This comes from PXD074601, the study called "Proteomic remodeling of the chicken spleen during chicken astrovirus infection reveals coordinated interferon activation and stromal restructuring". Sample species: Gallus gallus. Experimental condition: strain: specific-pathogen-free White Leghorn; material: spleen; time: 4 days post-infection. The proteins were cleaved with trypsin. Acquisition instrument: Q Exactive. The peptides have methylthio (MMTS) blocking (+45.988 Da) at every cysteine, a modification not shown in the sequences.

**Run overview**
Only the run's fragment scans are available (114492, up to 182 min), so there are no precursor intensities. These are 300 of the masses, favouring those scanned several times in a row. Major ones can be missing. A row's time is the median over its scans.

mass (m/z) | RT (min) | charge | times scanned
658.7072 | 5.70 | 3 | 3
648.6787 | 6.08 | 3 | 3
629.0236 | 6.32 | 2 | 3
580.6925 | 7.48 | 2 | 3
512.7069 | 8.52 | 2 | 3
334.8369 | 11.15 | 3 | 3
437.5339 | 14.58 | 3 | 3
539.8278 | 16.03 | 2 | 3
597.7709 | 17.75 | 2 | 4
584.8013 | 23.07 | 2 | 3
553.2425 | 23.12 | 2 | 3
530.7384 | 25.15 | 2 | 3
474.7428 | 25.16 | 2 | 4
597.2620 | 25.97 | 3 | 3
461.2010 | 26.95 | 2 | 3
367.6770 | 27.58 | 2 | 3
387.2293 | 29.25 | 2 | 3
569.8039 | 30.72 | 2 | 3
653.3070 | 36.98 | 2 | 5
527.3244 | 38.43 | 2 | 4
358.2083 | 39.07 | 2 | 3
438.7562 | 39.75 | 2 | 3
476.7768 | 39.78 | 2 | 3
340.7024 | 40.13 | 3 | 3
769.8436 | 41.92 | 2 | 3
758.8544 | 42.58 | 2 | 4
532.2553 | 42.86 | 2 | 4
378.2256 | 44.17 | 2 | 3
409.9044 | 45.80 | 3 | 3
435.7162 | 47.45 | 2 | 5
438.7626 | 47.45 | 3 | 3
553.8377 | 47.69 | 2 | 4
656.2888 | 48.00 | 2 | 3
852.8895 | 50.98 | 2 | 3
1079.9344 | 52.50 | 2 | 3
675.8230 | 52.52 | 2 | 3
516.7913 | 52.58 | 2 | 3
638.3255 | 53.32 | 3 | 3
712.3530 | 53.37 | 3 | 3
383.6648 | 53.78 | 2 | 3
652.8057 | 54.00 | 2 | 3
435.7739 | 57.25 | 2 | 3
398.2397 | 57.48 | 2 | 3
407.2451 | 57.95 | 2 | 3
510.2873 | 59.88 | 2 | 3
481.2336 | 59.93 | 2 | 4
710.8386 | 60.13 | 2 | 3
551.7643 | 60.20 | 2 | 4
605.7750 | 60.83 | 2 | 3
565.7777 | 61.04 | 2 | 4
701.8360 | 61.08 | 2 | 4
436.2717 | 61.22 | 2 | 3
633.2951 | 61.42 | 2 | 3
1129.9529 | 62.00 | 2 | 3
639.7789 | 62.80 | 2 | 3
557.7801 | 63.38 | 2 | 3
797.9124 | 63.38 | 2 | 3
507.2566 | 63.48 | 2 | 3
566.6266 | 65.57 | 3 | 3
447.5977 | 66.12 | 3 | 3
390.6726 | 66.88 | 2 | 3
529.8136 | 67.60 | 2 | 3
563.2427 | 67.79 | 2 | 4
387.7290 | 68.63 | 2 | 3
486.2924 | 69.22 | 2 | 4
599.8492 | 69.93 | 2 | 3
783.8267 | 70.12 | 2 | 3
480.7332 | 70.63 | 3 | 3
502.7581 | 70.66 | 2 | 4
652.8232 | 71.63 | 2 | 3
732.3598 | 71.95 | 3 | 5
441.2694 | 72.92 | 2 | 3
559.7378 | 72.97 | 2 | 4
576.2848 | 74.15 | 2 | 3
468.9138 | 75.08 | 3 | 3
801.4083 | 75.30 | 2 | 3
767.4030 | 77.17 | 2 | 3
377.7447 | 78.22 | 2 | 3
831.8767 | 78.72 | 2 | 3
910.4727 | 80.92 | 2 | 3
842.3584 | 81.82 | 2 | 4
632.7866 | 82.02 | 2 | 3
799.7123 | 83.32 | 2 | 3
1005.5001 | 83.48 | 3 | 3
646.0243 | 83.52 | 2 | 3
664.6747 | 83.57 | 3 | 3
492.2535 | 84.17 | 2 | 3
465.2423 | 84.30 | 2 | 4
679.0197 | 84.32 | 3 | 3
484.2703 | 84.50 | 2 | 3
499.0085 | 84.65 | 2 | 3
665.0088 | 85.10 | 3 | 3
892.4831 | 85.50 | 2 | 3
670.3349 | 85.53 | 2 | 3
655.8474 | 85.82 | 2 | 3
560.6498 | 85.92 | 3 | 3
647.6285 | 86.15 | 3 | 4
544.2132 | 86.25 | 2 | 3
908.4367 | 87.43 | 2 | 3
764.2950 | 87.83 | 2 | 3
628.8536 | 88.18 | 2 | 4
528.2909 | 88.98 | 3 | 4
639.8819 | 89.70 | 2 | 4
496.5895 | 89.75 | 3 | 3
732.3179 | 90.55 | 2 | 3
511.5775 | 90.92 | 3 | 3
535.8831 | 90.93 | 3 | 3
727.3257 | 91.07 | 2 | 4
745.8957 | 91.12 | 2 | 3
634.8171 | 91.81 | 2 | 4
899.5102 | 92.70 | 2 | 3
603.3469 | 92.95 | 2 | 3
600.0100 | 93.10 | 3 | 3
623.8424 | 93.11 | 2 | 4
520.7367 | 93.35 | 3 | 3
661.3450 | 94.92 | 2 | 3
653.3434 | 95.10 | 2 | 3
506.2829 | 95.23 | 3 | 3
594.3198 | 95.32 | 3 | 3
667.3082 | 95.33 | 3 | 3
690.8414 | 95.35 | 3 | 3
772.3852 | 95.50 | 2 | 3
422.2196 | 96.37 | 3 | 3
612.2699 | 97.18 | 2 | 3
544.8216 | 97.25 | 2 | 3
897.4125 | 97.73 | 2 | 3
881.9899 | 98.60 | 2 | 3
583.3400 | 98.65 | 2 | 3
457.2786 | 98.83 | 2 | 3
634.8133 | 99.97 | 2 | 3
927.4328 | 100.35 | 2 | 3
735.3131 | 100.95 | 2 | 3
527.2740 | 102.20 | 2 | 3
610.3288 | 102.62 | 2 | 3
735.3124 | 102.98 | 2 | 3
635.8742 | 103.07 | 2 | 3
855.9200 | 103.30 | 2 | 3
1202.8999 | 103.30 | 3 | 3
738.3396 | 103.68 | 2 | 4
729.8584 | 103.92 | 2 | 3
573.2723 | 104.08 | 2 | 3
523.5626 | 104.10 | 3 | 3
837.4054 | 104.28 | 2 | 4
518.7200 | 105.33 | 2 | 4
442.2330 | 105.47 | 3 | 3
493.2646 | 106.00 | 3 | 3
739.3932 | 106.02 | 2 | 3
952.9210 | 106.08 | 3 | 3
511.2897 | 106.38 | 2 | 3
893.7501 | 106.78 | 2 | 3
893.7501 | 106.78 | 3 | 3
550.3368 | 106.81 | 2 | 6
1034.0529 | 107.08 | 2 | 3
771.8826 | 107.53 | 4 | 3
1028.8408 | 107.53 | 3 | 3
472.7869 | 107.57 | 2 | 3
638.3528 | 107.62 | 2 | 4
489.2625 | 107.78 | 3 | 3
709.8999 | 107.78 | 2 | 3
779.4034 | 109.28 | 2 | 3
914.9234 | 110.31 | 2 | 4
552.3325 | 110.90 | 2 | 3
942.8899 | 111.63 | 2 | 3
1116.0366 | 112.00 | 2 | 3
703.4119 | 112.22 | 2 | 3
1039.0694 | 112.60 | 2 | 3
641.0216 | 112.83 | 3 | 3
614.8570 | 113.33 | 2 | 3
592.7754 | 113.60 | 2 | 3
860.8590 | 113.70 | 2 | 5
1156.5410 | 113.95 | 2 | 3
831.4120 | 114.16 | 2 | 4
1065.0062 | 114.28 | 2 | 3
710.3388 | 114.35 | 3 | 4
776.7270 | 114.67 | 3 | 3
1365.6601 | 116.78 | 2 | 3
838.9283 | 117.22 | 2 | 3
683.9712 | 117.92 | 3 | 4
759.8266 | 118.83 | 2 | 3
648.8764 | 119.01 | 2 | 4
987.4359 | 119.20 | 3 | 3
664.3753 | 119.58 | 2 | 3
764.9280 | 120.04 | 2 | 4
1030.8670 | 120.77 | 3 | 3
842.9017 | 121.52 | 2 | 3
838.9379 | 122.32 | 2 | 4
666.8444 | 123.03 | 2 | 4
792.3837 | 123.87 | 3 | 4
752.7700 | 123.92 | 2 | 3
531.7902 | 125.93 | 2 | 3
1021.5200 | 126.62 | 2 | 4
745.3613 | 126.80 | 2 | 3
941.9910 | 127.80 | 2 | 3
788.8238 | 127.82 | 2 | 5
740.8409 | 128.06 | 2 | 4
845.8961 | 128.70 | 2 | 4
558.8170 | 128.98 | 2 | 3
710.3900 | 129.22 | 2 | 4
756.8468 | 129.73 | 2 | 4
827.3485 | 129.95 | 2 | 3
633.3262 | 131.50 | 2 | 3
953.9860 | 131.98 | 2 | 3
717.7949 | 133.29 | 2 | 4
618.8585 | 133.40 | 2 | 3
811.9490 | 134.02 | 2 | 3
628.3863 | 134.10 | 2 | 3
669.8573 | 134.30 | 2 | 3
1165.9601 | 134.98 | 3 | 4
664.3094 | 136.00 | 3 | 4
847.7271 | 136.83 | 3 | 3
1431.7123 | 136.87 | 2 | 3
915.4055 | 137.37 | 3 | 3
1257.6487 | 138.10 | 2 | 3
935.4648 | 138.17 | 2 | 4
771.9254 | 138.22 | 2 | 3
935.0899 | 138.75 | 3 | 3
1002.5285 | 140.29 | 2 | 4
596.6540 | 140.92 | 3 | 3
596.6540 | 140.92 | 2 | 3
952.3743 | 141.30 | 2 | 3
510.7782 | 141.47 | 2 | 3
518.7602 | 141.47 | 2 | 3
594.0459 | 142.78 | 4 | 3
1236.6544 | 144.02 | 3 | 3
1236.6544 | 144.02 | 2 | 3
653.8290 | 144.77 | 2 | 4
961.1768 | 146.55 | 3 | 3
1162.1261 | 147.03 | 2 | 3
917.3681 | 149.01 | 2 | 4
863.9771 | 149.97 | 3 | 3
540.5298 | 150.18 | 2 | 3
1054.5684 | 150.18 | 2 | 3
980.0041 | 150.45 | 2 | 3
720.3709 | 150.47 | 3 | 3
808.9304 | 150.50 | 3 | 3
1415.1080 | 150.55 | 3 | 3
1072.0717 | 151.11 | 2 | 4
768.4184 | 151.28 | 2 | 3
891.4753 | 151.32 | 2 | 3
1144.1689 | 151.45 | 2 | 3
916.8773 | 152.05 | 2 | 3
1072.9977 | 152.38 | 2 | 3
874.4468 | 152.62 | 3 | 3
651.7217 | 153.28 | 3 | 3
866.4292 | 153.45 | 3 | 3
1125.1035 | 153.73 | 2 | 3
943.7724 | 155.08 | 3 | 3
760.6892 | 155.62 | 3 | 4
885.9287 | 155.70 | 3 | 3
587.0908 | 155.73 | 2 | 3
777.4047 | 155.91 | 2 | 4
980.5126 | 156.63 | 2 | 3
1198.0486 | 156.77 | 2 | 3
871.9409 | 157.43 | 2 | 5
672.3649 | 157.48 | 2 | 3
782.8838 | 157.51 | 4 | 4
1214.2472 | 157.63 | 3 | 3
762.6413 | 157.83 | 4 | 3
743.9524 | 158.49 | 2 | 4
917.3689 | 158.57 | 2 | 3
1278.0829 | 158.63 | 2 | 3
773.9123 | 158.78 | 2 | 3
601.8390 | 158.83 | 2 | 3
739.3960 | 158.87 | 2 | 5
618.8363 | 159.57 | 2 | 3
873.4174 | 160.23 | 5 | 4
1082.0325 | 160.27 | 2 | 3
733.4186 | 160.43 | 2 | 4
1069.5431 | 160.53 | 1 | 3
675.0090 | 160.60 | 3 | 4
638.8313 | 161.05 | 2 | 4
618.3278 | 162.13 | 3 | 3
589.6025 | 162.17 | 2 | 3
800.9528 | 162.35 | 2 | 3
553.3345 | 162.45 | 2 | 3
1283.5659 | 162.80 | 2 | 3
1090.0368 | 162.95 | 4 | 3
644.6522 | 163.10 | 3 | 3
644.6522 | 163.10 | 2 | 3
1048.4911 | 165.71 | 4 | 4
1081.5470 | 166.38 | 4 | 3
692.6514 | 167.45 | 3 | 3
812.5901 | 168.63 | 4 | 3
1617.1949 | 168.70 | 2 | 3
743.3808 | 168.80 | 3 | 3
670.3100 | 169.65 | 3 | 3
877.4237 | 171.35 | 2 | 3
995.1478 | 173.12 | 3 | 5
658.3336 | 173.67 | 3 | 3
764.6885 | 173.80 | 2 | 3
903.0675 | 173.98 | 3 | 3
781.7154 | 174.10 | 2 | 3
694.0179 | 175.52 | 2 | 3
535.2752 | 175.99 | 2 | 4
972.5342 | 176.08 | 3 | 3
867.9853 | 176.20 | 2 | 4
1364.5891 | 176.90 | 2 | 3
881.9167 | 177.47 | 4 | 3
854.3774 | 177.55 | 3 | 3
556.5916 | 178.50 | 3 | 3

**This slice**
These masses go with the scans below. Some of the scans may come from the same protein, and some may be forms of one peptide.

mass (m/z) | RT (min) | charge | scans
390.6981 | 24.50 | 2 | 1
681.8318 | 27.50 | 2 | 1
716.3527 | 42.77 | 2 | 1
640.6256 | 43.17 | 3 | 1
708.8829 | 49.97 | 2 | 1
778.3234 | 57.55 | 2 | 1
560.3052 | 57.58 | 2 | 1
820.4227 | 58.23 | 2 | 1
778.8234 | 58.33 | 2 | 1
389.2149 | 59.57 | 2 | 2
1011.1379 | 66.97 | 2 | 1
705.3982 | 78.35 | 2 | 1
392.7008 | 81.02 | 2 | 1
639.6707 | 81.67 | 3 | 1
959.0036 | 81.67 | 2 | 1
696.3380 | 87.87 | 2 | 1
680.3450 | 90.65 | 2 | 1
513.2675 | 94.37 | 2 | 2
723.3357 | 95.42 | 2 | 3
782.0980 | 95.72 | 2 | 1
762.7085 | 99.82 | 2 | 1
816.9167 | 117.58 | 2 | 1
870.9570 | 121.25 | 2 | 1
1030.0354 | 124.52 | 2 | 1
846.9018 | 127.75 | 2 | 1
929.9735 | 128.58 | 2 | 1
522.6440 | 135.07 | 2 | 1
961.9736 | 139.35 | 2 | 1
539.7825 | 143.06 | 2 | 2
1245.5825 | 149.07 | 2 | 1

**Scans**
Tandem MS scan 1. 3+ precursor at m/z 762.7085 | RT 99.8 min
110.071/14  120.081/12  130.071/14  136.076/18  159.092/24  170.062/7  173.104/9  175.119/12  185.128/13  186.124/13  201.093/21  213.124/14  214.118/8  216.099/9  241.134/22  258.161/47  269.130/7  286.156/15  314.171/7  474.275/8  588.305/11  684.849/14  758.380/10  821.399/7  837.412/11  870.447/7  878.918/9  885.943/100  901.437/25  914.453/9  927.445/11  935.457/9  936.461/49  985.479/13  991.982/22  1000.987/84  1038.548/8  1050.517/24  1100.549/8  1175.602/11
Interpreted peaks: 175.119 (y1 +R); 901.437 (y9); 684.849 (y13^2+); 758.380 (y14^2+ +F); 837.412 (y16^2+ +SA); 885.943 (y17^2+ +P); 936.461 (y18^2+ +T); 1000.987 (y19^2+ +E); 1050.517 (y20^2+ +V); 286.156 (b2 +WV); 991.982 (y19-H2O^2+); 258.161 (a2); 216.099 (int ASG); 120.081 (imm(F)); 159.092 (imm(W))
Assignment: WVETPSAFPVRDPASGDELGR
Match probability: 99%
Source protein: Succinate-semialdehyde dehydrogenase (ALDH5A1, A0A1D5PFY7)

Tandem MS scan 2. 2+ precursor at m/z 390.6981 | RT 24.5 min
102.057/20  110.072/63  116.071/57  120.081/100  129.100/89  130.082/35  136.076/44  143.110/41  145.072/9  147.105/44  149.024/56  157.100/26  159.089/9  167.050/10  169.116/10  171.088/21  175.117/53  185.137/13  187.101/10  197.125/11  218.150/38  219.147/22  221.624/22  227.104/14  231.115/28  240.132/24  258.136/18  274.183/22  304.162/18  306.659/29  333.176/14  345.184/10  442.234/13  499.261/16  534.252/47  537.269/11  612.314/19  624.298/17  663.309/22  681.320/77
Interpreted peaks: 218.150 (y2 +AK); 333.176 (y3 +D); 537.269 (y5 +GF); 624.298 (y6 +S); 681.320 (y7 +G); 663.309 (y7-H2O); 129.100 (a2); 120.081 (imm(F))
Assignment: VGSGFDAK
Match probability: 99%
Source protein: Succinate-semialdehyde dehydrogenase (ALDH5A1, A0A1D5PFY7)

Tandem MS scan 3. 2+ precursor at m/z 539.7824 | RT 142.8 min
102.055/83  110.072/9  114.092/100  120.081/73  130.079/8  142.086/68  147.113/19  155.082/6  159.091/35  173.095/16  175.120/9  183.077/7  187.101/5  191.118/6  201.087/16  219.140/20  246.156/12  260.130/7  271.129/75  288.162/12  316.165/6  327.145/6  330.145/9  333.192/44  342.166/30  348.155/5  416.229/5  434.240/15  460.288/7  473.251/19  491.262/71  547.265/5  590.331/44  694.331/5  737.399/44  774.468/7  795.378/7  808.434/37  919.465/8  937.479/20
Interpreted peaks: 147.113 (y1 +K); 333.192 (y2 +W); 434.240 (y3 +T); 491.262 (y4 +G); 590.331 (y5 +V); 737.399 (y6 +F); 808.434 (y7 +A); 937.479 (y8 +E); 142.086 (b1 +[Acetyl]-V); 271.129 (b2 +E); 342.166 (b3 +A); 316.165 (y2-NH3); 416.229 (y3-H2O); 473.251 (y4-H2O); 919.465 (y8-H2O); 114.092 (a1); 183.077 (int EA-H2O); 201.087 (int EA); 330.145 (int EAF-H2O); 348.155 (int EAF); 102.055 (imm(E)); 120.081 (imm(F)); 159.091 (imm(W))
Assignment: [Acetyl]-VEAFVGTWK
Match probability: 99%
Source protein: Fatty acid binding protein 3 (FABP3, A0A8V0YHR7)

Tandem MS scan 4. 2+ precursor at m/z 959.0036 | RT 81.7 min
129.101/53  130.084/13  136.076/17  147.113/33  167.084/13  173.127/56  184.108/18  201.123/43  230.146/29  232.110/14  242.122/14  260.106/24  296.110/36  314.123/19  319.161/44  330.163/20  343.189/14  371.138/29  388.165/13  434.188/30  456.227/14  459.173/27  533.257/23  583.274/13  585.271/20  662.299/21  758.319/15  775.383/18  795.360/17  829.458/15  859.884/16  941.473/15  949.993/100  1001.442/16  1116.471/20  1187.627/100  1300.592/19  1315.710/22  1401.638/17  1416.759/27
Interpreted peaks: 147.113 (y1 +K); 319.161 (y3 +GD); 434.188 (y4 +D); 533.257 (y5 +V); 662.299 (y6 +E); 775.383 (y7 +I); 1315.710 (y12); 1416.759 (y13 +T); 829.458 (y16^2+ +AGL); 260.106 (b2 +QM); 388.165 (b4 +AG); 129.101 (y1-H2O); 130.084 (y1-NH3); 371.138 (b4-NH3); 585.271 (b6-NH3); 232.110 (a2); 949.993 (parent-H2O^2+)
Assignment: QMAGLTKPTTIIEVDGDK
Match probability: 99%
Source protein: Fatty acid binding protein 3 (FABP3, A0A8V0YHR7)

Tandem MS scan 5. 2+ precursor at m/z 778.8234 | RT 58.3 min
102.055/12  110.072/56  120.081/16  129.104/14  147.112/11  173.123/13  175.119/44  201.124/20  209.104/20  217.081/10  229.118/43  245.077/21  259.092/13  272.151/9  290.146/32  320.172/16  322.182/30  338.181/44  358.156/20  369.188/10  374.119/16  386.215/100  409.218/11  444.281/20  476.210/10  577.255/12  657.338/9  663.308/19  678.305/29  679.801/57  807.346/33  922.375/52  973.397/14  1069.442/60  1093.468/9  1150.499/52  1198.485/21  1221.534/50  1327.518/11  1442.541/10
Interpreted peaks: 175.119 (y1 +R); 290.146 (y2 +D); 476.210 (y4 +AD); 577.255 (y5 +T); 678.305 (y6 +T); 807.346 (y7 +E); 922.375 (y8 +D); 1069.442 (y9 +F); 1198.485 (y10 +E); 1327.518 (y11 +E); 229.118 (b2 +LD); 201.124 (a2); 374.119 (int DEE); 102.055 (imm(E)); 120.081 (imm(F))
Assignment: LDEEFDETTADDR with an M+1 precursor
Match probability: 99%
Source protein: Fatty acid binding protein 3 (FABP3, A0A8V0YHR7)

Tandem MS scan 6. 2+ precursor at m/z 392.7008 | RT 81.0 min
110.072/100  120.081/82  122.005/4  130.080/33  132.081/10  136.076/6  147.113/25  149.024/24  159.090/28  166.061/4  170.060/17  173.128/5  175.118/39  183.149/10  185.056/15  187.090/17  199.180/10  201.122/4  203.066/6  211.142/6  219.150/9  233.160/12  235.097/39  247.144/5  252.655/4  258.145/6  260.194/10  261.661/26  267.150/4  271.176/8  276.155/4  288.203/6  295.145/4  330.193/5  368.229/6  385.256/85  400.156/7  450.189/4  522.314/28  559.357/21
Interpreted peaks: no ion series assigned
Assignment: unknown

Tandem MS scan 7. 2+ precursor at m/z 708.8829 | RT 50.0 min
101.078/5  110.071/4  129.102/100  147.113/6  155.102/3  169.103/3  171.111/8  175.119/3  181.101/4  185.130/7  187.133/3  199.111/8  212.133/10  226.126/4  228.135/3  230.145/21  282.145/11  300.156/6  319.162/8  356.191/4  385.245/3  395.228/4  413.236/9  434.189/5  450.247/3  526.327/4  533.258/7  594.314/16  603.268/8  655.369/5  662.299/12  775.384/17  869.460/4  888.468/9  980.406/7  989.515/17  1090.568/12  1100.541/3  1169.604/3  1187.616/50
Compared with scan 4, this peptide measures about 500.24 Da lighter. Shared peaks include that scan's y1, y3, y4, y5, y6 and y7.
Interpreted peaks: 147.113 (y1 +K); 319.162 (y3 +GD); 434.189 (y4 +D); 533.258 (y5 +V); 662.299 (y6 +E); 775.384 (y7 +I); 888.468 (y8 +I); 989.515 (y9 +T); 1090.568 (y10 +T); 1187.616 (y11 +P); 594.314 (y11^2+); 129.102 (y1-H2O); 1169.604 (y11-H2O); 282.145 (int PTT-H2O); 300.156 (int PTT); 526.327 (int PTTII); 655.369 (int PTTIIE)
Assignment: TKPTTIIEVDGDK
Match probability: 99%
Source protein: Fatty acid binding protein 3 (FABP3, A0A8V0YHR7)

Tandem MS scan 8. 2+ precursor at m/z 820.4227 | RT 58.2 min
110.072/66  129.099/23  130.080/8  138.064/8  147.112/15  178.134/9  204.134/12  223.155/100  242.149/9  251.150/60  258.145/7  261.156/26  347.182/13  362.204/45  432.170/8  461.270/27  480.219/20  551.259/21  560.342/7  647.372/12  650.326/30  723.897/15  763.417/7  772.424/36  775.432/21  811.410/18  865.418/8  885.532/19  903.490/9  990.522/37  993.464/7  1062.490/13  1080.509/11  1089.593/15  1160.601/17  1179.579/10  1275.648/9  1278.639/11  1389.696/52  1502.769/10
Interpreted peaks: 147.112 (y1 +K); 204.134 (y2 +G); 261.156 (y3 +G); 362.204 (y4 +T); 461.270 (y5 +V); 560.342 (y6 +V); 647.372 (y7 +S); 775.432 (y9 +GA); 903.490 (y10 +Q); 990.522 (y11 +S); 1089.593 (y12 +V); 1275.648 (y14 +DA); 1389.696 (y15 +N); 1502.769 (y16 +I); 251.150 (b2 +HI); 480.219 (b4 +ND); 551.259 (b5 +A); 650.326 (b6 +V); 865.418 (b8 +SQ); 993.464 (b10 +GA); 1080.509 (b11 +S); 1179.579 (b12 +V); 1278.639 (b13 +V); 347.182 (b3-H2O); 1062.490 (b11-H2O); 223.155 (a2); 811.410 (parent-H2O^2+); 258.145 (int AVS); 110.072 (imm(H))
Assignment: HINDAVSQGASVVTGGK
Match probability: 99%
Source protein: Succinate-semialdehyde dehydrogenase (ALDH5A1, A0A1D5PFY7)

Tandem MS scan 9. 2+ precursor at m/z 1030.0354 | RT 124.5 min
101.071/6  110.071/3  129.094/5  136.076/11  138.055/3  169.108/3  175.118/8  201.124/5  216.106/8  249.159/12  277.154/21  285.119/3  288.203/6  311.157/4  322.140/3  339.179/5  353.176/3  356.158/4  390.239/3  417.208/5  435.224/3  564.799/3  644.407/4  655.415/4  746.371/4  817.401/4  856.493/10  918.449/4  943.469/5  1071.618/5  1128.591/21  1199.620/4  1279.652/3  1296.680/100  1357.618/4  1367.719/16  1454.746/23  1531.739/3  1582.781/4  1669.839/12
Interpreted peaks: 175.118 (y1 +R); 288.203 (y2 +L); 746.371 (y6); 817.401 (y7 +A); 918.449 (y8 +T); 1128.591 (y10 +PL); 564.799 (y10^2+); 1199.620 (y11 +A); 1296.680 (y12 +P); 1367.719 (y13 +A); 1454.746 (y14 +S); 1669.839 (y16 +SQ); 277.154 (b2 +YL); 390.239 (b3 +I); 1279.652 (y12-NH3); 249.159 (a2); 201.124 (int IS); 101.071 (imm(Q)); 136.076 (imm(Y))
Assignment: YLISQSAPAPLTAAEEELR
Match probability: 99%
Source protein: Twinfilin-1 (TWF1, A0A8V0X7L4)

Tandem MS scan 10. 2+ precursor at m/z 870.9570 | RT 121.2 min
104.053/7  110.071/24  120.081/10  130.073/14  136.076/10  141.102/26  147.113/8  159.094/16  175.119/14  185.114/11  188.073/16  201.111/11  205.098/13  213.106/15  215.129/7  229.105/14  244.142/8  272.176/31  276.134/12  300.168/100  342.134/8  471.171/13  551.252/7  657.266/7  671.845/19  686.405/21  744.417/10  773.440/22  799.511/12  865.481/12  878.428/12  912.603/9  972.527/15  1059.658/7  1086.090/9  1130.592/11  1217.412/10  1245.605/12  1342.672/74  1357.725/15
Interpreted peaks: 147.113 (y1 +K); 686.405 (y6); 773.440 (y7 +S); 1130.592 (y10 +EEV); 1245.605 (y11 +D); 1342.672 (y12 +P); 671.845 (y12^2+); 300.168 (b2 +LW); 272.176 (a2); 471.171 (int PDEE); 159.094 (imm(W))
Assignment: LWVPDEEVSPETLVK
Match probability: 99%
Source protein: Sister chromatid cohesion protein PDS5 homolog B (PDS5B, Q5F3U9)

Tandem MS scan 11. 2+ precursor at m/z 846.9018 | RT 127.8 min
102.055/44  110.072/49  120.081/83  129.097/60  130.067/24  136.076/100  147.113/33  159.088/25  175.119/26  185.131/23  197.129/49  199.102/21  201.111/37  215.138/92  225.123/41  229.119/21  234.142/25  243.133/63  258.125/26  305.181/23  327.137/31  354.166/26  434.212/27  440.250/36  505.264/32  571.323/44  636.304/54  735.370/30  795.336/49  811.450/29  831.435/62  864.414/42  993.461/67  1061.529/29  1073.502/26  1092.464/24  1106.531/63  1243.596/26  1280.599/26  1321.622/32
Interpreted peaks: 147.113 (y1 +K); 234.142 (y2 +S); 305.181 (y3 +A); 505.264 (y5 +AE); 636.304 (y6 +M); 735.370 (y7 +V); 864.414 (y8 +E); 993.461 (y9 +E); 1106.531 (y10 +L); 1321.622 (y12 +SQ); 243.133 (b2 +EL); 225.123 (b2-H2O); 354.166 (b3-H2O); 102.055 (a1); 215.138 (a2); 229.119 (int EV)
Assignment: ELESQLEEVMAEASK
Match probability: 99%
Source protein: Serine/threonine-protein kinase MRCK beta (CDC42BPB, A0A8V0YK18)

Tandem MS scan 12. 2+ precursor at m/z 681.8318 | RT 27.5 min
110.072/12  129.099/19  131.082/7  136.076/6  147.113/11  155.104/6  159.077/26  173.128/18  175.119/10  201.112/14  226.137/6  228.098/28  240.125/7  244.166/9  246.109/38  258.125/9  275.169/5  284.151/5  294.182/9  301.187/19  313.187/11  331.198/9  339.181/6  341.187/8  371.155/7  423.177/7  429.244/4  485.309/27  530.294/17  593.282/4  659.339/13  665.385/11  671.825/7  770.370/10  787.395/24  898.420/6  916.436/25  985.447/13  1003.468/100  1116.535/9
Interpreted peaks: 147.113 (y1 +K); 244.166 (y2 +P); 301.187 (y3 +G); 429.244 (y4 +Q); 530.294 (y5 +T); 659.339 (y6 +E); 787.395 (y7 +Q); 916.436 (y8 +E); 1003.468 (y9 +S); 159.077 (b2 +TG); 246.109 (b3 +S); 770.370 (y7-NH3); 898.420 (y8-H2O); 228.098 (b3-H2O); 131.082 (a2)
Assignment: TGSISEQETQGPK with an M+1 precursor
Match probability: 99%
Source protein: Serine/threonine-protein kinase MRCK beta (CDC42BPB, A0A8V0YK18)

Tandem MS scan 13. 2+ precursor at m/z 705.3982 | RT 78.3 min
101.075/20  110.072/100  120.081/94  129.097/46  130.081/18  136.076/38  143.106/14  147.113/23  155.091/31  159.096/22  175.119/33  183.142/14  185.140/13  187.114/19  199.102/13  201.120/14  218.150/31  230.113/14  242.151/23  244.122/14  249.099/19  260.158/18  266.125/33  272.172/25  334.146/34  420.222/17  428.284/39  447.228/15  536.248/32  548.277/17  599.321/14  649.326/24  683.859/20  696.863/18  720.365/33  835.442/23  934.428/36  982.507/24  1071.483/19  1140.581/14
Interpreted peaks: 147.113 (y1 +K); 218.150 (y2 +A); 428.284 (y4 +PI); 266.125 (b2 +HQ); 835.442 (b8); 982.507 (b9 +F); 249.099 (b2-NH3); 110.072 (imm(H)); 120.081 (imm(F))
Assignment: HQTLQGVAFPIAK
Match probability: 90%
Source protein: Twinfilin-1 (TWF1, A0A8V0X7L4)

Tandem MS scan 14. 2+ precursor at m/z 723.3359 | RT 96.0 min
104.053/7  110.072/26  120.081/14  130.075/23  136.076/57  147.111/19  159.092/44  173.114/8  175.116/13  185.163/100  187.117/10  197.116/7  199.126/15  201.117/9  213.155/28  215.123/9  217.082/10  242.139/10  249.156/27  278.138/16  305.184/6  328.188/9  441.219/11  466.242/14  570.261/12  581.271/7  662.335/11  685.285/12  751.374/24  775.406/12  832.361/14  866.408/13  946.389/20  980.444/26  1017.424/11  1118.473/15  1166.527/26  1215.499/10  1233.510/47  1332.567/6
Interpreted peaks: 147.111 (y1 +K); 441.219 (y3 +YM); 570.261 (y4 +E); 685.285 (y5 +D); 832.361 (y6 +F); 946.389 (y7 +N); 1017.424 (y8 +A); 1118.473 (y9 +T); 1233.510 (y10 +D); 1332.567 (y11 +V); 328.188 (b3 +LVD); 1215.499 (y10-H2O); 185.163 (a2); 217.082 (int DT); 104.053 (imm(M)); 120.081 (imm(F)); 136.076 (imm(Y))
Assignment: LVDTANFDEYMK
Match probability: 99%
Source protein: Fatty acid binding protein 3 (FABP3, A0A8V0YHR7)

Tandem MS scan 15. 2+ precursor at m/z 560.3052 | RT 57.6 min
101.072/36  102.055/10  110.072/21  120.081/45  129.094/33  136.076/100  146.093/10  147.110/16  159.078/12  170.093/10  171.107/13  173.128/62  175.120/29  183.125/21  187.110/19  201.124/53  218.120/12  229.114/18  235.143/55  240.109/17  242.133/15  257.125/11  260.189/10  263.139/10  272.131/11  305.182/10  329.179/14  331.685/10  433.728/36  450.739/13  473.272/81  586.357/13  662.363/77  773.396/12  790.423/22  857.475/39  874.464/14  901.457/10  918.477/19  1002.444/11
Interpreted peaks: 305.182 (y3 +SAK); 473.272 (y5 +PA); 586.357 (y6 +I); 857.475 (y9 +GDV); 263.139 (b2 +VY); 201.124 (y2-NH3); 235.143 (a2); 136.076 (imm(Y))
Assignment: VYGDVIPASAK
Match probability: 90%
Source protein: Succinate-semialdehyde dehydrogenase (ALDH5A1, A0A1D5PFY7)

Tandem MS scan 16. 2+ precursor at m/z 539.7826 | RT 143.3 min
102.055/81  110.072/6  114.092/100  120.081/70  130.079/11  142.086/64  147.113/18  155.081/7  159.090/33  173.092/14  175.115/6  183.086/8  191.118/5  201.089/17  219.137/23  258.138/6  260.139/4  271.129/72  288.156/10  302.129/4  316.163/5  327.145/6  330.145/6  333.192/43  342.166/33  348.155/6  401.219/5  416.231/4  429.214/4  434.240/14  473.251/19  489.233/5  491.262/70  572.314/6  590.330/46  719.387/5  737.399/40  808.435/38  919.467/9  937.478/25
The same precursor as scan 3. The peaks in common include scan 3's y1, y2, y3, y4, y5, y6, y7 and y8.
Interpreted peaks: 147.113 (y1 +K); 333.192 (y2 +W); 434.240 (y3 +T); 491.262 (y4 +G); 590.330 (y5 +V); 737.399 (y6 +F); 808.435 (y7 +A); 937.478 (y8 +E); 142.086 (b1 +[Acetyl]-V); 271.129 (b2 +E); 342.166 (b3 +A); 489.233 (b4 +F); 316.163 (y2-NH3); 416.231 (y3-H2O); 473.251 (y4-H2O); 572.314 (y5-H2O); 719.387 (y6-H2O); 919.467 (y8-H2O); 114.092 (a1); 173.092 (int EA-CO); 201.089 (int EA); 330.145 (int EAF-H2O); 348.155 (int EAF); 102.055 (imm(E)); 120.081 (imm(F)); 159.090 (imm(W))
Assignment: [Acetyl]-VEAFVGTWK
Match probability: 99%
Source protein: Fatty acid binding protein 3 (FABP3, A0A8V0YHR7)

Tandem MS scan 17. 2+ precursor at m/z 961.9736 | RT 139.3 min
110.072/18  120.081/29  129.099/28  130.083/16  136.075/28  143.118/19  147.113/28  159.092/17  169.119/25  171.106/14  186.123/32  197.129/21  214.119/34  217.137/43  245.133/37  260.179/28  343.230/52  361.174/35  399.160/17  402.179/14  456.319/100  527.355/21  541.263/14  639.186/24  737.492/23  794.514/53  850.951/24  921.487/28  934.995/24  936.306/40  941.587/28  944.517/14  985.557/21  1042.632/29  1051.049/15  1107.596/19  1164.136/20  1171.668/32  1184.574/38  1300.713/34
Interpreted peaks: 147.113 (y1 +K); 456.319 (y4 +PVI); 527.355 (y5 +A); 737.492 (y7 +PL); 794.514 (y8 +G); 941.587 (y9 +F); 1042.632 (y10 +T); 1171.668 (y11 +E); 1300.713 (y12 +E); 245.133 (b2 +ML); 217.137 (a2); 197.129 (int PV); 120.081 (imm(F))
Assignment: MLCTQEETFGPLAPVIK
Match probability: 99%
Source protein: Succinate-semialdehyde dehydrogenase (ALDH5A1, A0A1D5PFY7)

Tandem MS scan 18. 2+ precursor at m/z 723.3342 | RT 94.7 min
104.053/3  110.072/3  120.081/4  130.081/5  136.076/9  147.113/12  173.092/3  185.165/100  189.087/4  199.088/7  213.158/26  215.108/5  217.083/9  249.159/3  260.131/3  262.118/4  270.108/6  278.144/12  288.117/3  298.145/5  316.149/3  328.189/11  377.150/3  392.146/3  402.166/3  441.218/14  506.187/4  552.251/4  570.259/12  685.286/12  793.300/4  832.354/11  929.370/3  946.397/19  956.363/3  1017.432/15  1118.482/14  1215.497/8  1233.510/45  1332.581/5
Same precursor as scan 14. Recurring here: scan 14's y4, y5, y6, y7, y8, y9, y10 and y11.
Interpreted peaks: 147.113 (y1 +K); 441.218 (y3 +YM); 570.259 (y4 +E); 685.286 (y5 +D); 832.354 (y6 +F); 946.397 (y7 +N); 1017.432 (y8 +A); 1118.482 (y9 +T); 1233.510 (y10 +D); 1332.581 (y11 +V); 213.158 (b2 +LV); 328.189 (b3 +D); 552.251 (y4-H2O); 929.370 (y7-NH3); 1215.497 (y10-H2O); 185.165 (a2); 173.092 (int TA); 189.087 (int DT-CO); 217.083 (int DT); 262.118 (int NF); 270.108 (int DTA-H2O); 288.117 (int DTA); 316.149 (int VDT); 392.146 (int FDE); 506.187 (int NFDE); 104.053 (imm(M)); 120.081 (imm(F)); 136.076 (imm(Y))
Assignment: LVDTANFDEYMK
Match probability: 99%
Source protein: Fatty acid binding protein 3 (FABP3, A0A8V0YHR7)

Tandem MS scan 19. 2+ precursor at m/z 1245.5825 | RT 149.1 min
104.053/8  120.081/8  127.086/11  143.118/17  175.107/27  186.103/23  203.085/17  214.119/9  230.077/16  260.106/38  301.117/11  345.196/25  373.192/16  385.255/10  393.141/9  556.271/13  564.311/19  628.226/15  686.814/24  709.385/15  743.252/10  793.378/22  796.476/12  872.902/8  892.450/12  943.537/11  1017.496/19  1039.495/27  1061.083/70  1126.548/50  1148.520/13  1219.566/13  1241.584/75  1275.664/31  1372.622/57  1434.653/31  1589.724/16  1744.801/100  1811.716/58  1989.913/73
Interpreted peaks: no ion series assigned
Assignment: unknown

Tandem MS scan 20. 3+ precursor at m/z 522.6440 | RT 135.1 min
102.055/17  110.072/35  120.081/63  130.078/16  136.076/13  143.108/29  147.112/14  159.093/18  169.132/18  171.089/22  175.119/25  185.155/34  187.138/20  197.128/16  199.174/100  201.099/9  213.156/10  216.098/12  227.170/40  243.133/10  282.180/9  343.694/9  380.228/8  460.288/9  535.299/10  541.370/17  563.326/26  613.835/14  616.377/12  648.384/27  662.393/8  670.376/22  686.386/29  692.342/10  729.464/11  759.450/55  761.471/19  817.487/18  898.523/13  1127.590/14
Interpreted peaks: 175.119 (y1 +R); 535.299 (y4 +NFV); 648.384 (y5 +L); 761.471 (y6 +L); 898.523 (y7 +H); 1127.590 (y9 +ND); 613.835 (y10^2+ +V); 670.376 (y11^2+ +L); 110.072 (imm(H)); 120.081 (imm(F))
Assignment: LLLVNDHLLNFVR
Match probability: 99%
Source protein: Sister chromatid cohesion protein PDS5 homolog B (PDS5B, Q5F3U9)

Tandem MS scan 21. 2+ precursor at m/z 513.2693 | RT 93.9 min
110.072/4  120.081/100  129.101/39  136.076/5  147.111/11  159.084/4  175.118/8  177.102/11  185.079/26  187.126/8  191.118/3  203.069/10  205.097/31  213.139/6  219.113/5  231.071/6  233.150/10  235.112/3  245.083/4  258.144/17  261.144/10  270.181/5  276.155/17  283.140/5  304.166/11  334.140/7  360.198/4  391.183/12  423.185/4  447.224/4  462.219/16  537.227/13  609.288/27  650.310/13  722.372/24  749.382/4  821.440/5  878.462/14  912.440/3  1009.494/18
Interpreted peaks: 147.111 (y1 +K); 276.155 (y2 +E); 391.183 (y3 +D); 462.219 (y4 +A); 609.288 (y5 +F); 722.372 (y6 +L); 821.440 (y7 +V); 878.462 (y8 +G); 205.097 (b2 +FG); 304.166 (b3 +V); 129.101 (y1-H2O); 258.144 (y2-H2O); 177.102 (a2); 191.118 (int FA-CO); 219.113 (int FA); 270.181 (int GVL); 334.140 (int FAD); 447.224 (int LFAD); 120.081 (imm(F))
Assignment: FGVLFADEK
Match probability: 99%
Source protein: Costars family protein ABRACL (ABRACL, A0A8V0XR28)

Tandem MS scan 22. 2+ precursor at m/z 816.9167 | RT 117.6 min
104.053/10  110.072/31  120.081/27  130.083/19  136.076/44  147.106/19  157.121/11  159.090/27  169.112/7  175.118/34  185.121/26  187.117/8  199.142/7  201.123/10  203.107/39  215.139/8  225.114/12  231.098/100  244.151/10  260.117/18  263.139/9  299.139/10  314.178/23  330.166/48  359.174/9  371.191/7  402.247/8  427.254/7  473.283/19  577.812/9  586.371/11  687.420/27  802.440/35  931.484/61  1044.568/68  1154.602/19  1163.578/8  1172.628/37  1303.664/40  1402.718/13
Interpreted peaks: 175.118 (y1 +R); 402.247 (y3 +QV); 473.283 (y4 +A); 586.371 (y5 +L); 687.420 (y6 +T); 802.440 (y7 +D); 931.484 (y8 +E); 1044.568 (y9 +L); 1172.628 (y10 +Q); 1303.664 (y11 +M); 1402.718 (y12 +V); 231.098 (b2 +TE); 330.166 (b3 +V); 1154.602 (y10-H2O); 577.812 (y10-H2O^2+); 203.107 (a2); 215.139 (int TL); 359.174 (int VMQ); 371.191 (int QLE); 104.053 (imm(M))
Assignment: TEVMQLEDTLAQVR
Match probability: 99%
Source protein: E3 ubiquitin-protein ligase BRE1A (RNF20, Q5ZLS3)

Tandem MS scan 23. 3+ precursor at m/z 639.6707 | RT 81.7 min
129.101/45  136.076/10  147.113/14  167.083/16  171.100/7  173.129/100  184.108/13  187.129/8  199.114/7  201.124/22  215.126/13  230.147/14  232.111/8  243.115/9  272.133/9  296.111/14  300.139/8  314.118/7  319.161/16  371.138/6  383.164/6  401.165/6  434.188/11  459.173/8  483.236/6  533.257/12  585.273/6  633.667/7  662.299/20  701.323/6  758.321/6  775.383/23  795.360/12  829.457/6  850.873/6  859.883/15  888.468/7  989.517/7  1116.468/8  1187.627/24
The same neutral mass as scan 4, at another charge and at about the same time. The peaks in common include that scan's y1, y3, y4, y5, y6, y7 and y16^2+.
Interpreted peaks: 147.113 (y1 +K); 319.161 (y3 +GD); 434.188 (y4 +D); 533.257 (y5 +V); 662.299 (y6 +E); 775.383 (y7 +I); 888.468 (y8 +I); 989.517 (y9 +T); 1187.627 (y11 +PT); 829.457 (y16^2+); 129.101 (y1-H2O); 314.118 (b3-NH3); 371.138 (b4-NH3); 483.236 (b5-H2O); 585.273 (b6-NH3); 232.111 (a2); 633.667 (parent-H2O^3+); 401.165 (int EVDG)
Assignment: QMAGLTKPTTIIEVDGDK
Match probability: 99%
Source protein: Fatty acid binding protein 3 (FABP3, A0A8V0YHR7)

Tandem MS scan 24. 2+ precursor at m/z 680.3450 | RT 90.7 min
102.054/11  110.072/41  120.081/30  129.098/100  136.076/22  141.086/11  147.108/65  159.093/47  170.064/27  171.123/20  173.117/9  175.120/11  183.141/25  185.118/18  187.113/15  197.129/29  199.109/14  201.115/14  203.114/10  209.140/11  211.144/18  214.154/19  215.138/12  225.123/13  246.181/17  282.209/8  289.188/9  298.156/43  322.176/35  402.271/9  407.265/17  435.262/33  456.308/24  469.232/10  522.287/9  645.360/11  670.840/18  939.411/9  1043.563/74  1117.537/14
Interpreted peaks: 289.188 (y3 +AAK); 402.271 (y4 +L); 645.360 (y6 +QD); 1117.537 (y10); 225.123 (b2-NH3); 939.411 (b8-H2O); 214.154 (a2); 670.840 (parent-H2O^2+); 102.054 (imm(E))
Assignment: QLDDELQDLAAK with an M+1 precursor
Match probability: 85%
Competing matches: another sequence or form, probability 15%
Source protein: Serine/threonine-protein kinase MRCK beta (CDC42BPB, A0A8V0YK18)

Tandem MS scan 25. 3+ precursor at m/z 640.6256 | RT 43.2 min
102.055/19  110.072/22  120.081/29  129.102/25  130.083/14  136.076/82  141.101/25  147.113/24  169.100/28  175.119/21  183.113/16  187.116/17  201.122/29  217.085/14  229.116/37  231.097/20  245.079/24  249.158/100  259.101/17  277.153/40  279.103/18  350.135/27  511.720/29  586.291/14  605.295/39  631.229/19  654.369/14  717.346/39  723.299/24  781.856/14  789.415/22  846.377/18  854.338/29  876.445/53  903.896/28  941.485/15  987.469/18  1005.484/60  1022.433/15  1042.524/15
Interpreted peaks: 147.113 (y1 +K); 654.369 (y5); 941.485 (y8 +TAD); 1042.524 (y9 +T); 586.291 (y10^2+ +E); 717.346 (y12^2+ +FD); 781.856 (y13^2+ +E); 846.377 (y14^2+ +E); 903.896 (y15^2+ +D); 229.116 (b2 +LD); 129.102 (y1-H2O); 201.122 (a2); 102.055 (imm(E)); 110.072 (imm(H)); 120.081 (imm(F))
Assignment: LDEEFDETTADDRHVK
Match probability: 99%
Source protein: Fatty acid binding protein 3 (FABP3, A0A8V0YHR7)

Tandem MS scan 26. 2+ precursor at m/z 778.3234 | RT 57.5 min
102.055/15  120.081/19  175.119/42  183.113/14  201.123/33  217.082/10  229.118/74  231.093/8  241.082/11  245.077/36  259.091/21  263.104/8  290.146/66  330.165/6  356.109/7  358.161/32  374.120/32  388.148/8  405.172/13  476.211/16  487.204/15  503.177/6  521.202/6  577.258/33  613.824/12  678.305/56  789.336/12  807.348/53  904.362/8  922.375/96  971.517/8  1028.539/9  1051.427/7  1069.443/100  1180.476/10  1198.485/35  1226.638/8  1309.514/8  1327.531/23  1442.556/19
Compared with scan 25, this peptide measures about 364.22 Da lighter. Recurring here: that scan's b2. Shifted by that mass: that scan's y5 to 290.146 (y2 here), y8 to 577.258 (y5 here), y9 to 678.305 (y6 here).
Interpreted peaks: 175.119 (y1 +R); 290.146 (y2 +D); 405.172 (y3 +D); 476.211 (y4 +A); 577.258 (y5 +T); 678.305 (y6 +T); 807.348 (y7 +E); 922.375 (y8 +D); 1069.443 (y9 +F); 1198.485 (y10 +E); 1327.531 (y11 +E); 1442.556 (y12 +D); 229.118 (b2 +LD); 358.161 (b3 +E); 487.204 (b4 +E); 388.148 (y3-NH3); 789.336 (y7-H2O); 904.362 (y8-H2O); 1051.427 (y9-H2O); 1180.476 (y10-H2O); 1309.514 (y11-H2O); 201.123 (a2); 330.165 (a3); 217.082 (int DE-CO); 241.082 (int EE-H2O); 245.077 (int DE); 259.091 (int EE); 263.104 (int FD); 356.109 (int DEE-H2O); 374.120 (int DEE); 102.055 (imm(E)); 120.081 (imm(F))
Assignment: LDEEFDETTADDR
Match probability: 99%
Source protein: Fatty acid binding protein 3 (FABP3, A0A8V0YHR7)

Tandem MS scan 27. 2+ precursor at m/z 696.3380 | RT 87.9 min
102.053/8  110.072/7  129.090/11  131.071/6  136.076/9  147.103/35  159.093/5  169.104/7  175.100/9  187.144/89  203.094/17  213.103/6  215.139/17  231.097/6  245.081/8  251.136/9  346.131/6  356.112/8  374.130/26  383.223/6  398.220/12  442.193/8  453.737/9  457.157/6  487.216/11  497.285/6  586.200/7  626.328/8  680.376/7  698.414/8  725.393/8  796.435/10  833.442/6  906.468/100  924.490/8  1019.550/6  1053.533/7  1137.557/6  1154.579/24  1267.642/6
Interpreted peaks: no ion series assigned
Assignment: unassigned
Part of the spectrum fits: DSGNIPEAIASYR (2+, m/z 696.84): 374.130 (b4); 487.216 (b5); 680.376 (y6); 906.468 (y8); 1019.550 (y9)

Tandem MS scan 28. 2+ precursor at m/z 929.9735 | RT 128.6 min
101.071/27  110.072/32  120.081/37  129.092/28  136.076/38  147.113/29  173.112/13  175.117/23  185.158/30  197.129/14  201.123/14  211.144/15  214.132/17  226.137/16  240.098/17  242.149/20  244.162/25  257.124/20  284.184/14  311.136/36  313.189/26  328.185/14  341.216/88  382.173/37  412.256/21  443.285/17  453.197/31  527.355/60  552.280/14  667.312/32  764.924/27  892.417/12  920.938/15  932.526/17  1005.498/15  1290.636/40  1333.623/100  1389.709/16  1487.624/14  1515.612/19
Interpreted peaks: 147.113 (y1 +K); 527.355 (y5); 892.417 (y8 +CTD); 1005.498 (y9 +L); 1290.636 (y12 +GEV); 1389.709 (y13 +V); 257.124 (b2 +QQ); 201.123 (y2-NH3); 240.098 (b2-NH3); 311.136 (b3-NH3); 382.173 (b4-NH3); 552.280 (b6-NH3); 101.071 (a1); 242.149 (int AAV); 313.189 (int AAAV)
Assignment: QQAAAVGEVLCTDPLVAK
Match probability: 90%
Source protein: Succinate-semialdehyde dehydrogenase (ALDH5A1, A0A1D5PFY7)

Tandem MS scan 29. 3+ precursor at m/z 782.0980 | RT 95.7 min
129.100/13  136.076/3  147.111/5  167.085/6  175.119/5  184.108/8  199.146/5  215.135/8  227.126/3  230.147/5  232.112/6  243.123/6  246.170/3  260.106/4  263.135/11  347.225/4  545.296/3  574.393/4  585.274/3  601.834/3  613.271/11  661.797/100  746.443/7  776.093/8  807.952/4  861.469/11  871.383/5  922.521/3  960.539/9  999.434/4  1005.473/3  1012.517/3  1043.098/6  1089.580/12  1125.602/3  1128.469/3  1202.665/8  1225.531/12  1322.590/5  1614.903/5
Compared with scan 4, this peptide measures about 427.28 Da heavier. The peaks in common include that scan's b2 and y1. Shifted by that mass: that scan's y3 to 746.443 (y7 here), y4 to 861.469 (y8 here), y5 to 960.539 (y9 here), y6 to 1089.580 (y10 here), y7 to 1202.665 (y11 here).
Interpreted peaks: 147.111 (y1 +K); 347.225 (y3 +TV); 574.393 (y5 +KV); 746.443 (y7 +GD); 861.469 (y8 +D); 960.539 (y9 +V); 1089.580 (y10 +E); 545.296 (y10^2+); 1202.665 (y11 +I); 601.834 (y11^2+); 1614.903 (y15); 807.952 (y15^2+); 922.521 (y17^2+ +TK); 1043.098 (y20^2+ +AGL); 260.106 (b2 +QM); 585.274 (b6-NH3); 1012.517 (b10-NH3); 1125.602 (b11-NH3); 232.112 (a2); 776.093 (parent-H2O^3+)
Assignment: QMAGLTKPTTIIEVDGDKVTVK
Match probability: 99%
Source protein: Fatty acid binding protein 3 (FABP3, A0A8V0YHR7)

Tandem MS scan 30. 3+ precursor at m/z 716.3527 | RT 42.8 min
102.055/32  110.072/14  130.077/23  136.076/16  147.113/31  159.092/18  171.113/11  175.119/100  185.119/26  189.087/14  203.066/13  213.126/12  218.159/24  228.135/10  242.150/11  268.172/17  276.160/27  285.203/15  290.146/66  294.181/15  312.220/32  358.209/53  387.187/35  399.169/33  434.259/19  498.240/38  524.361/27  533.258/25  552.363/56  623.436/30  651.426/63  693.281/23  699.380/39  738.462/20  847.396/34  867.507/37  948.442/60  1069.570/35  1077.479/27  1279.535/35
Interpreted peaks: 147.113 (y1 +K); 276.160 (y2 +E); 533.258 (y4 +QE); 847.396 (y6 +QW); 948.442 (y7 +T); 1077.479 (y8 +E); 1279.535 (y10 +SD); 285.203 (b2 +KR); 552.363 (b5 +PAV); 651.426 (b6 +V); 738.462 (b7 +S); 867.507 (b8 +E); 434.259 (b8^2+); 1069.570 (b10 +SD); 387.187 (y3-H2O); 268.172 (b2-NH3); 623.436 (a6); 171.113 (int AV); 203.066 (int SD); 102.055 (imm(E)); 159.092 (imm(W))
Assignment: KRPAVVSESDETQWQEEK with an M+1 precursor
Match probability: 99%
Source protein: Sister chromatid cohesion protein PDS5 homolog B (PDS5B, Q5F3U9)

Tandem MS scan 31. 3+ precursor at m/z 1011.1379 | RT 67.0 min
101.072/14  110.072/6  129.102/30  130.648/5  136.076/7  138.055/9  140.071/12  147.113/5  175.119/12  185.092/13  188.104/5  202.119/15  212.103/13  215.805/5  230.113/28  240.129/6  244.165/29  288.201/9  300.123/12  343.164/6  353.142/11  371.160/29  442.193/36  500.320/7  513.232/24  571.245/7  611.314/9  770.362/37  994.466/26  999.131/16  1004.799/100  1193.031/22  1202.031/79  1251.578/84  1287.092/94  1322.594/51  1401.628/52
Interpreted peaks: 147.113 (y1 +K); 244.165 (y2 +P); 500.320 (y4 +QK); 1251.578 (y20^2+); 1287.092 (y21^2+ +A); 1322.594 (y22^2+ +A); 1401.628 (y24^2+ +SA); 230.113 (b2 +QT); 1202.031 (b21^2+); 129.102 (y1-H2O); 212.103 (b2-H2O); 300.123 (b3-NH3); 371.160 (b4-NH3); 442.193 (b5-NH3); 513.232 (b6-NH3); 611.314 (b7-H2O); 1193.031 (b21-H2O^2+); 101.072 (a1); 202.119 (a2)
Assignment: QTSAAAVEEEEEEEERQTENIEQKPK
Match probability: 90%
Source protein: Sister chromatid cohesion protein PDS5 homolog B (PDS5B, Q5F3U9)

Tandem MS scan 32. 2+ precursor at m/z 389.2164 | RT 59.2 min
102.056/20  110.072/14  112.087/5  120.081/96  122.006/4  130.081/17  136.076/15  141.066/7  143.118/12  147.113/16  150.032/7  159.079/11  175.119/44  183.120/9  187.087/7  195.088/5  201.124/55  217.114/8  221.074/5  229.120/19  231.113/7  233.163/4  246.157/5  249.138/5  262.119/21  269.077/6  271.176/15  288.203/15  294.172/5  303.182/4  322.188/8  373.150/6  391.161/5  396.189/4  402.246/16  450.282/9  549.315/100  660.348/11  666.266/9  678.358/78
Interpreted peaks: 175.119 (y1 +R); 246.157 (y2 +A); 303.182 (y3 +G); 402.246 (y4 +V); 549.315 (y5 +F); 229.120 (b2 +DI); 201.124 (a2); 112.087 (imm(R-NH3)); 120.081 (imm(F))
Assignment: DIFVGAR
Match probability: 95%
Source protein: Twinfilin-1 (TWF1, A0A8V0X7L4)

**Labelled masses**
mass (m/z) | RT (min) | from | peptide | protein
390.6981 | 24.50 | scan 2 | VGSGFDAK | ALDH5A1
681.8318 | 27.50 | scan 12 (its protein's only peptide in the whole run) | TGSISEQETQGPK with an M+1 precursor | CDC42BPB (rests on one peptide)
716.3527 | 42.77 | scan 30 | KRPAVVSESDETQWQEEK with an M+1 precursor | PDS5B
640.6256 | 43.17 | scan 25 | LDEEFDETTADDRHVK | FABP3
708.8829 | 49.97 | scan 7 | TKPTTIIEVDGDK | FABP3
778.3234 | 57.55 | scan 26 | LDEEFDETTADDR | FABP3
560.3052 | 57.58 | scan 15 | VYGDVIPASAK | ALDH5A1
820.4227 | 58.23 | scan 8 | HINDAVSQGASVVTGGK | ALDH5A1
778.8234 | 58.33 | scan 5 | LDEEFDETTADDR with an M+1 precursor | FABP3
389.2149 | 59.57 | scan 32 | DIFVGAR | TWF1
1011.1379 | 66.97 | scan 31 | QTSAAAVEEEEEEEERQTENIEQKPK | PDS5B
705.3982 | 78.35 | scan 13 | HQTLQGVAFPIAK | TWF1
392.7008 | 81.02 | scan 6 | unassigned | -
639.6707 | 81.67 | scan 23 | QMAGLTKPTTIIEVDGDK | FABP3
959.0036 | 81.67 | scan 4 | QMAGLTKPTTIIEVDGDK | FABP3
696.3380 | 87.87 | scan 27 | unassigned | -
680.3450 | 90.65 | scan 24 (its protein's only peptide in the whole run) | QLDDELQDLAAK with an M+1 precursor | CDC42BPB (rests on one peptide)
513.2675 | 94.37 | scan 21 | FGVLFADEK | ABRACL
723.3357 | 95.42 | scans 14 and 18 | LVDTANFDEYMK | FABP3
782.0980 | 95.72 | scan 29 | QMAGLTKPTTIIEVDGDKVTVK | FABP3
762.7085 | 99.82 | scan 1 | WVETPSAFPVRDPASGDELGR | ALDH5A1
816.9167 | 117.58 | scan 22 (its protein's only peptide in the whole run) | TEVMQLEDTLAQVR | RNF20 (rests on one peptide)
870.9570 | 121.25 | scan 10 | LWVPDEEVSPETLVK | PDS5B
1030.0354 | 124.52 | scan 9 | YLISQSAPAPLTAAEEELR | TWF1
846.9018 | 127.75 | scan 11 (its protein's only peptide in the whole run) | ELESQLEEVMAEASK | CDC42BPB (rests on one peptide)
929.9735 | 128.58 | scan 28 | QQAAAVGEVLCTDPLVAK | ALDH5A1
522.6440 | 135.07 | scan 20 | LLLVNDHLLNFVR | PDS5B
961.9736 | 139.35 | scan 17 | MLCTQEETFGPLAPVIK | ALDH5A1
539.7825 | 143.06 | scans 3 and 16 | [Acetyl]-VEAFVGTWK | FABP3
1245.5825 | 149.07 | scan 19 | unassigned | -

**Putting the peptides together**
- Scans 1, 2, 8, 15, 17 and 28: 6 peptides of Succinate-semialdehyde dehydrogenase (ALDH5A1, A0A1D5PFY7). These scans cover residues 82-102, 187-197, 275-292, 383-390, 408-424 and 445-461 of its 548 residues.
- Scans 3, 4, 5, 7, 14, 16, 18, 23, 25, 26 and 29: 7 peptides of Fatty acid binding protein 3 (FABP3, A0A8V0YHR7). These scans cover residues 2-22, 32-53 and 67-82 of its 221 residues.
- Scans 9, 13 and 32: 3 peptides of Twinfilin-1 (TWF1, A0A8V0X7L4). These scans cover residues 39-45, 161-179 and 196-208 of its 374 residues.
- Scans 10, 20, 30 and 31: 4 peptides of Sister chromatid cohesion protein PDS5 homolog B (PDS5B, Q5F3U9). These scans cover residues 382-394, 811-825, 1249-1266 and 1316-1341 of its 1412 residues.
- Scans 11, 12 and 24: 3 peptides of Serine/threonine-protein kinase MRCK beta (CDC42BPB, A0A8V0YK18). These scans cover residues 629-643, 797-808 and 969-981 of its 1719 residues.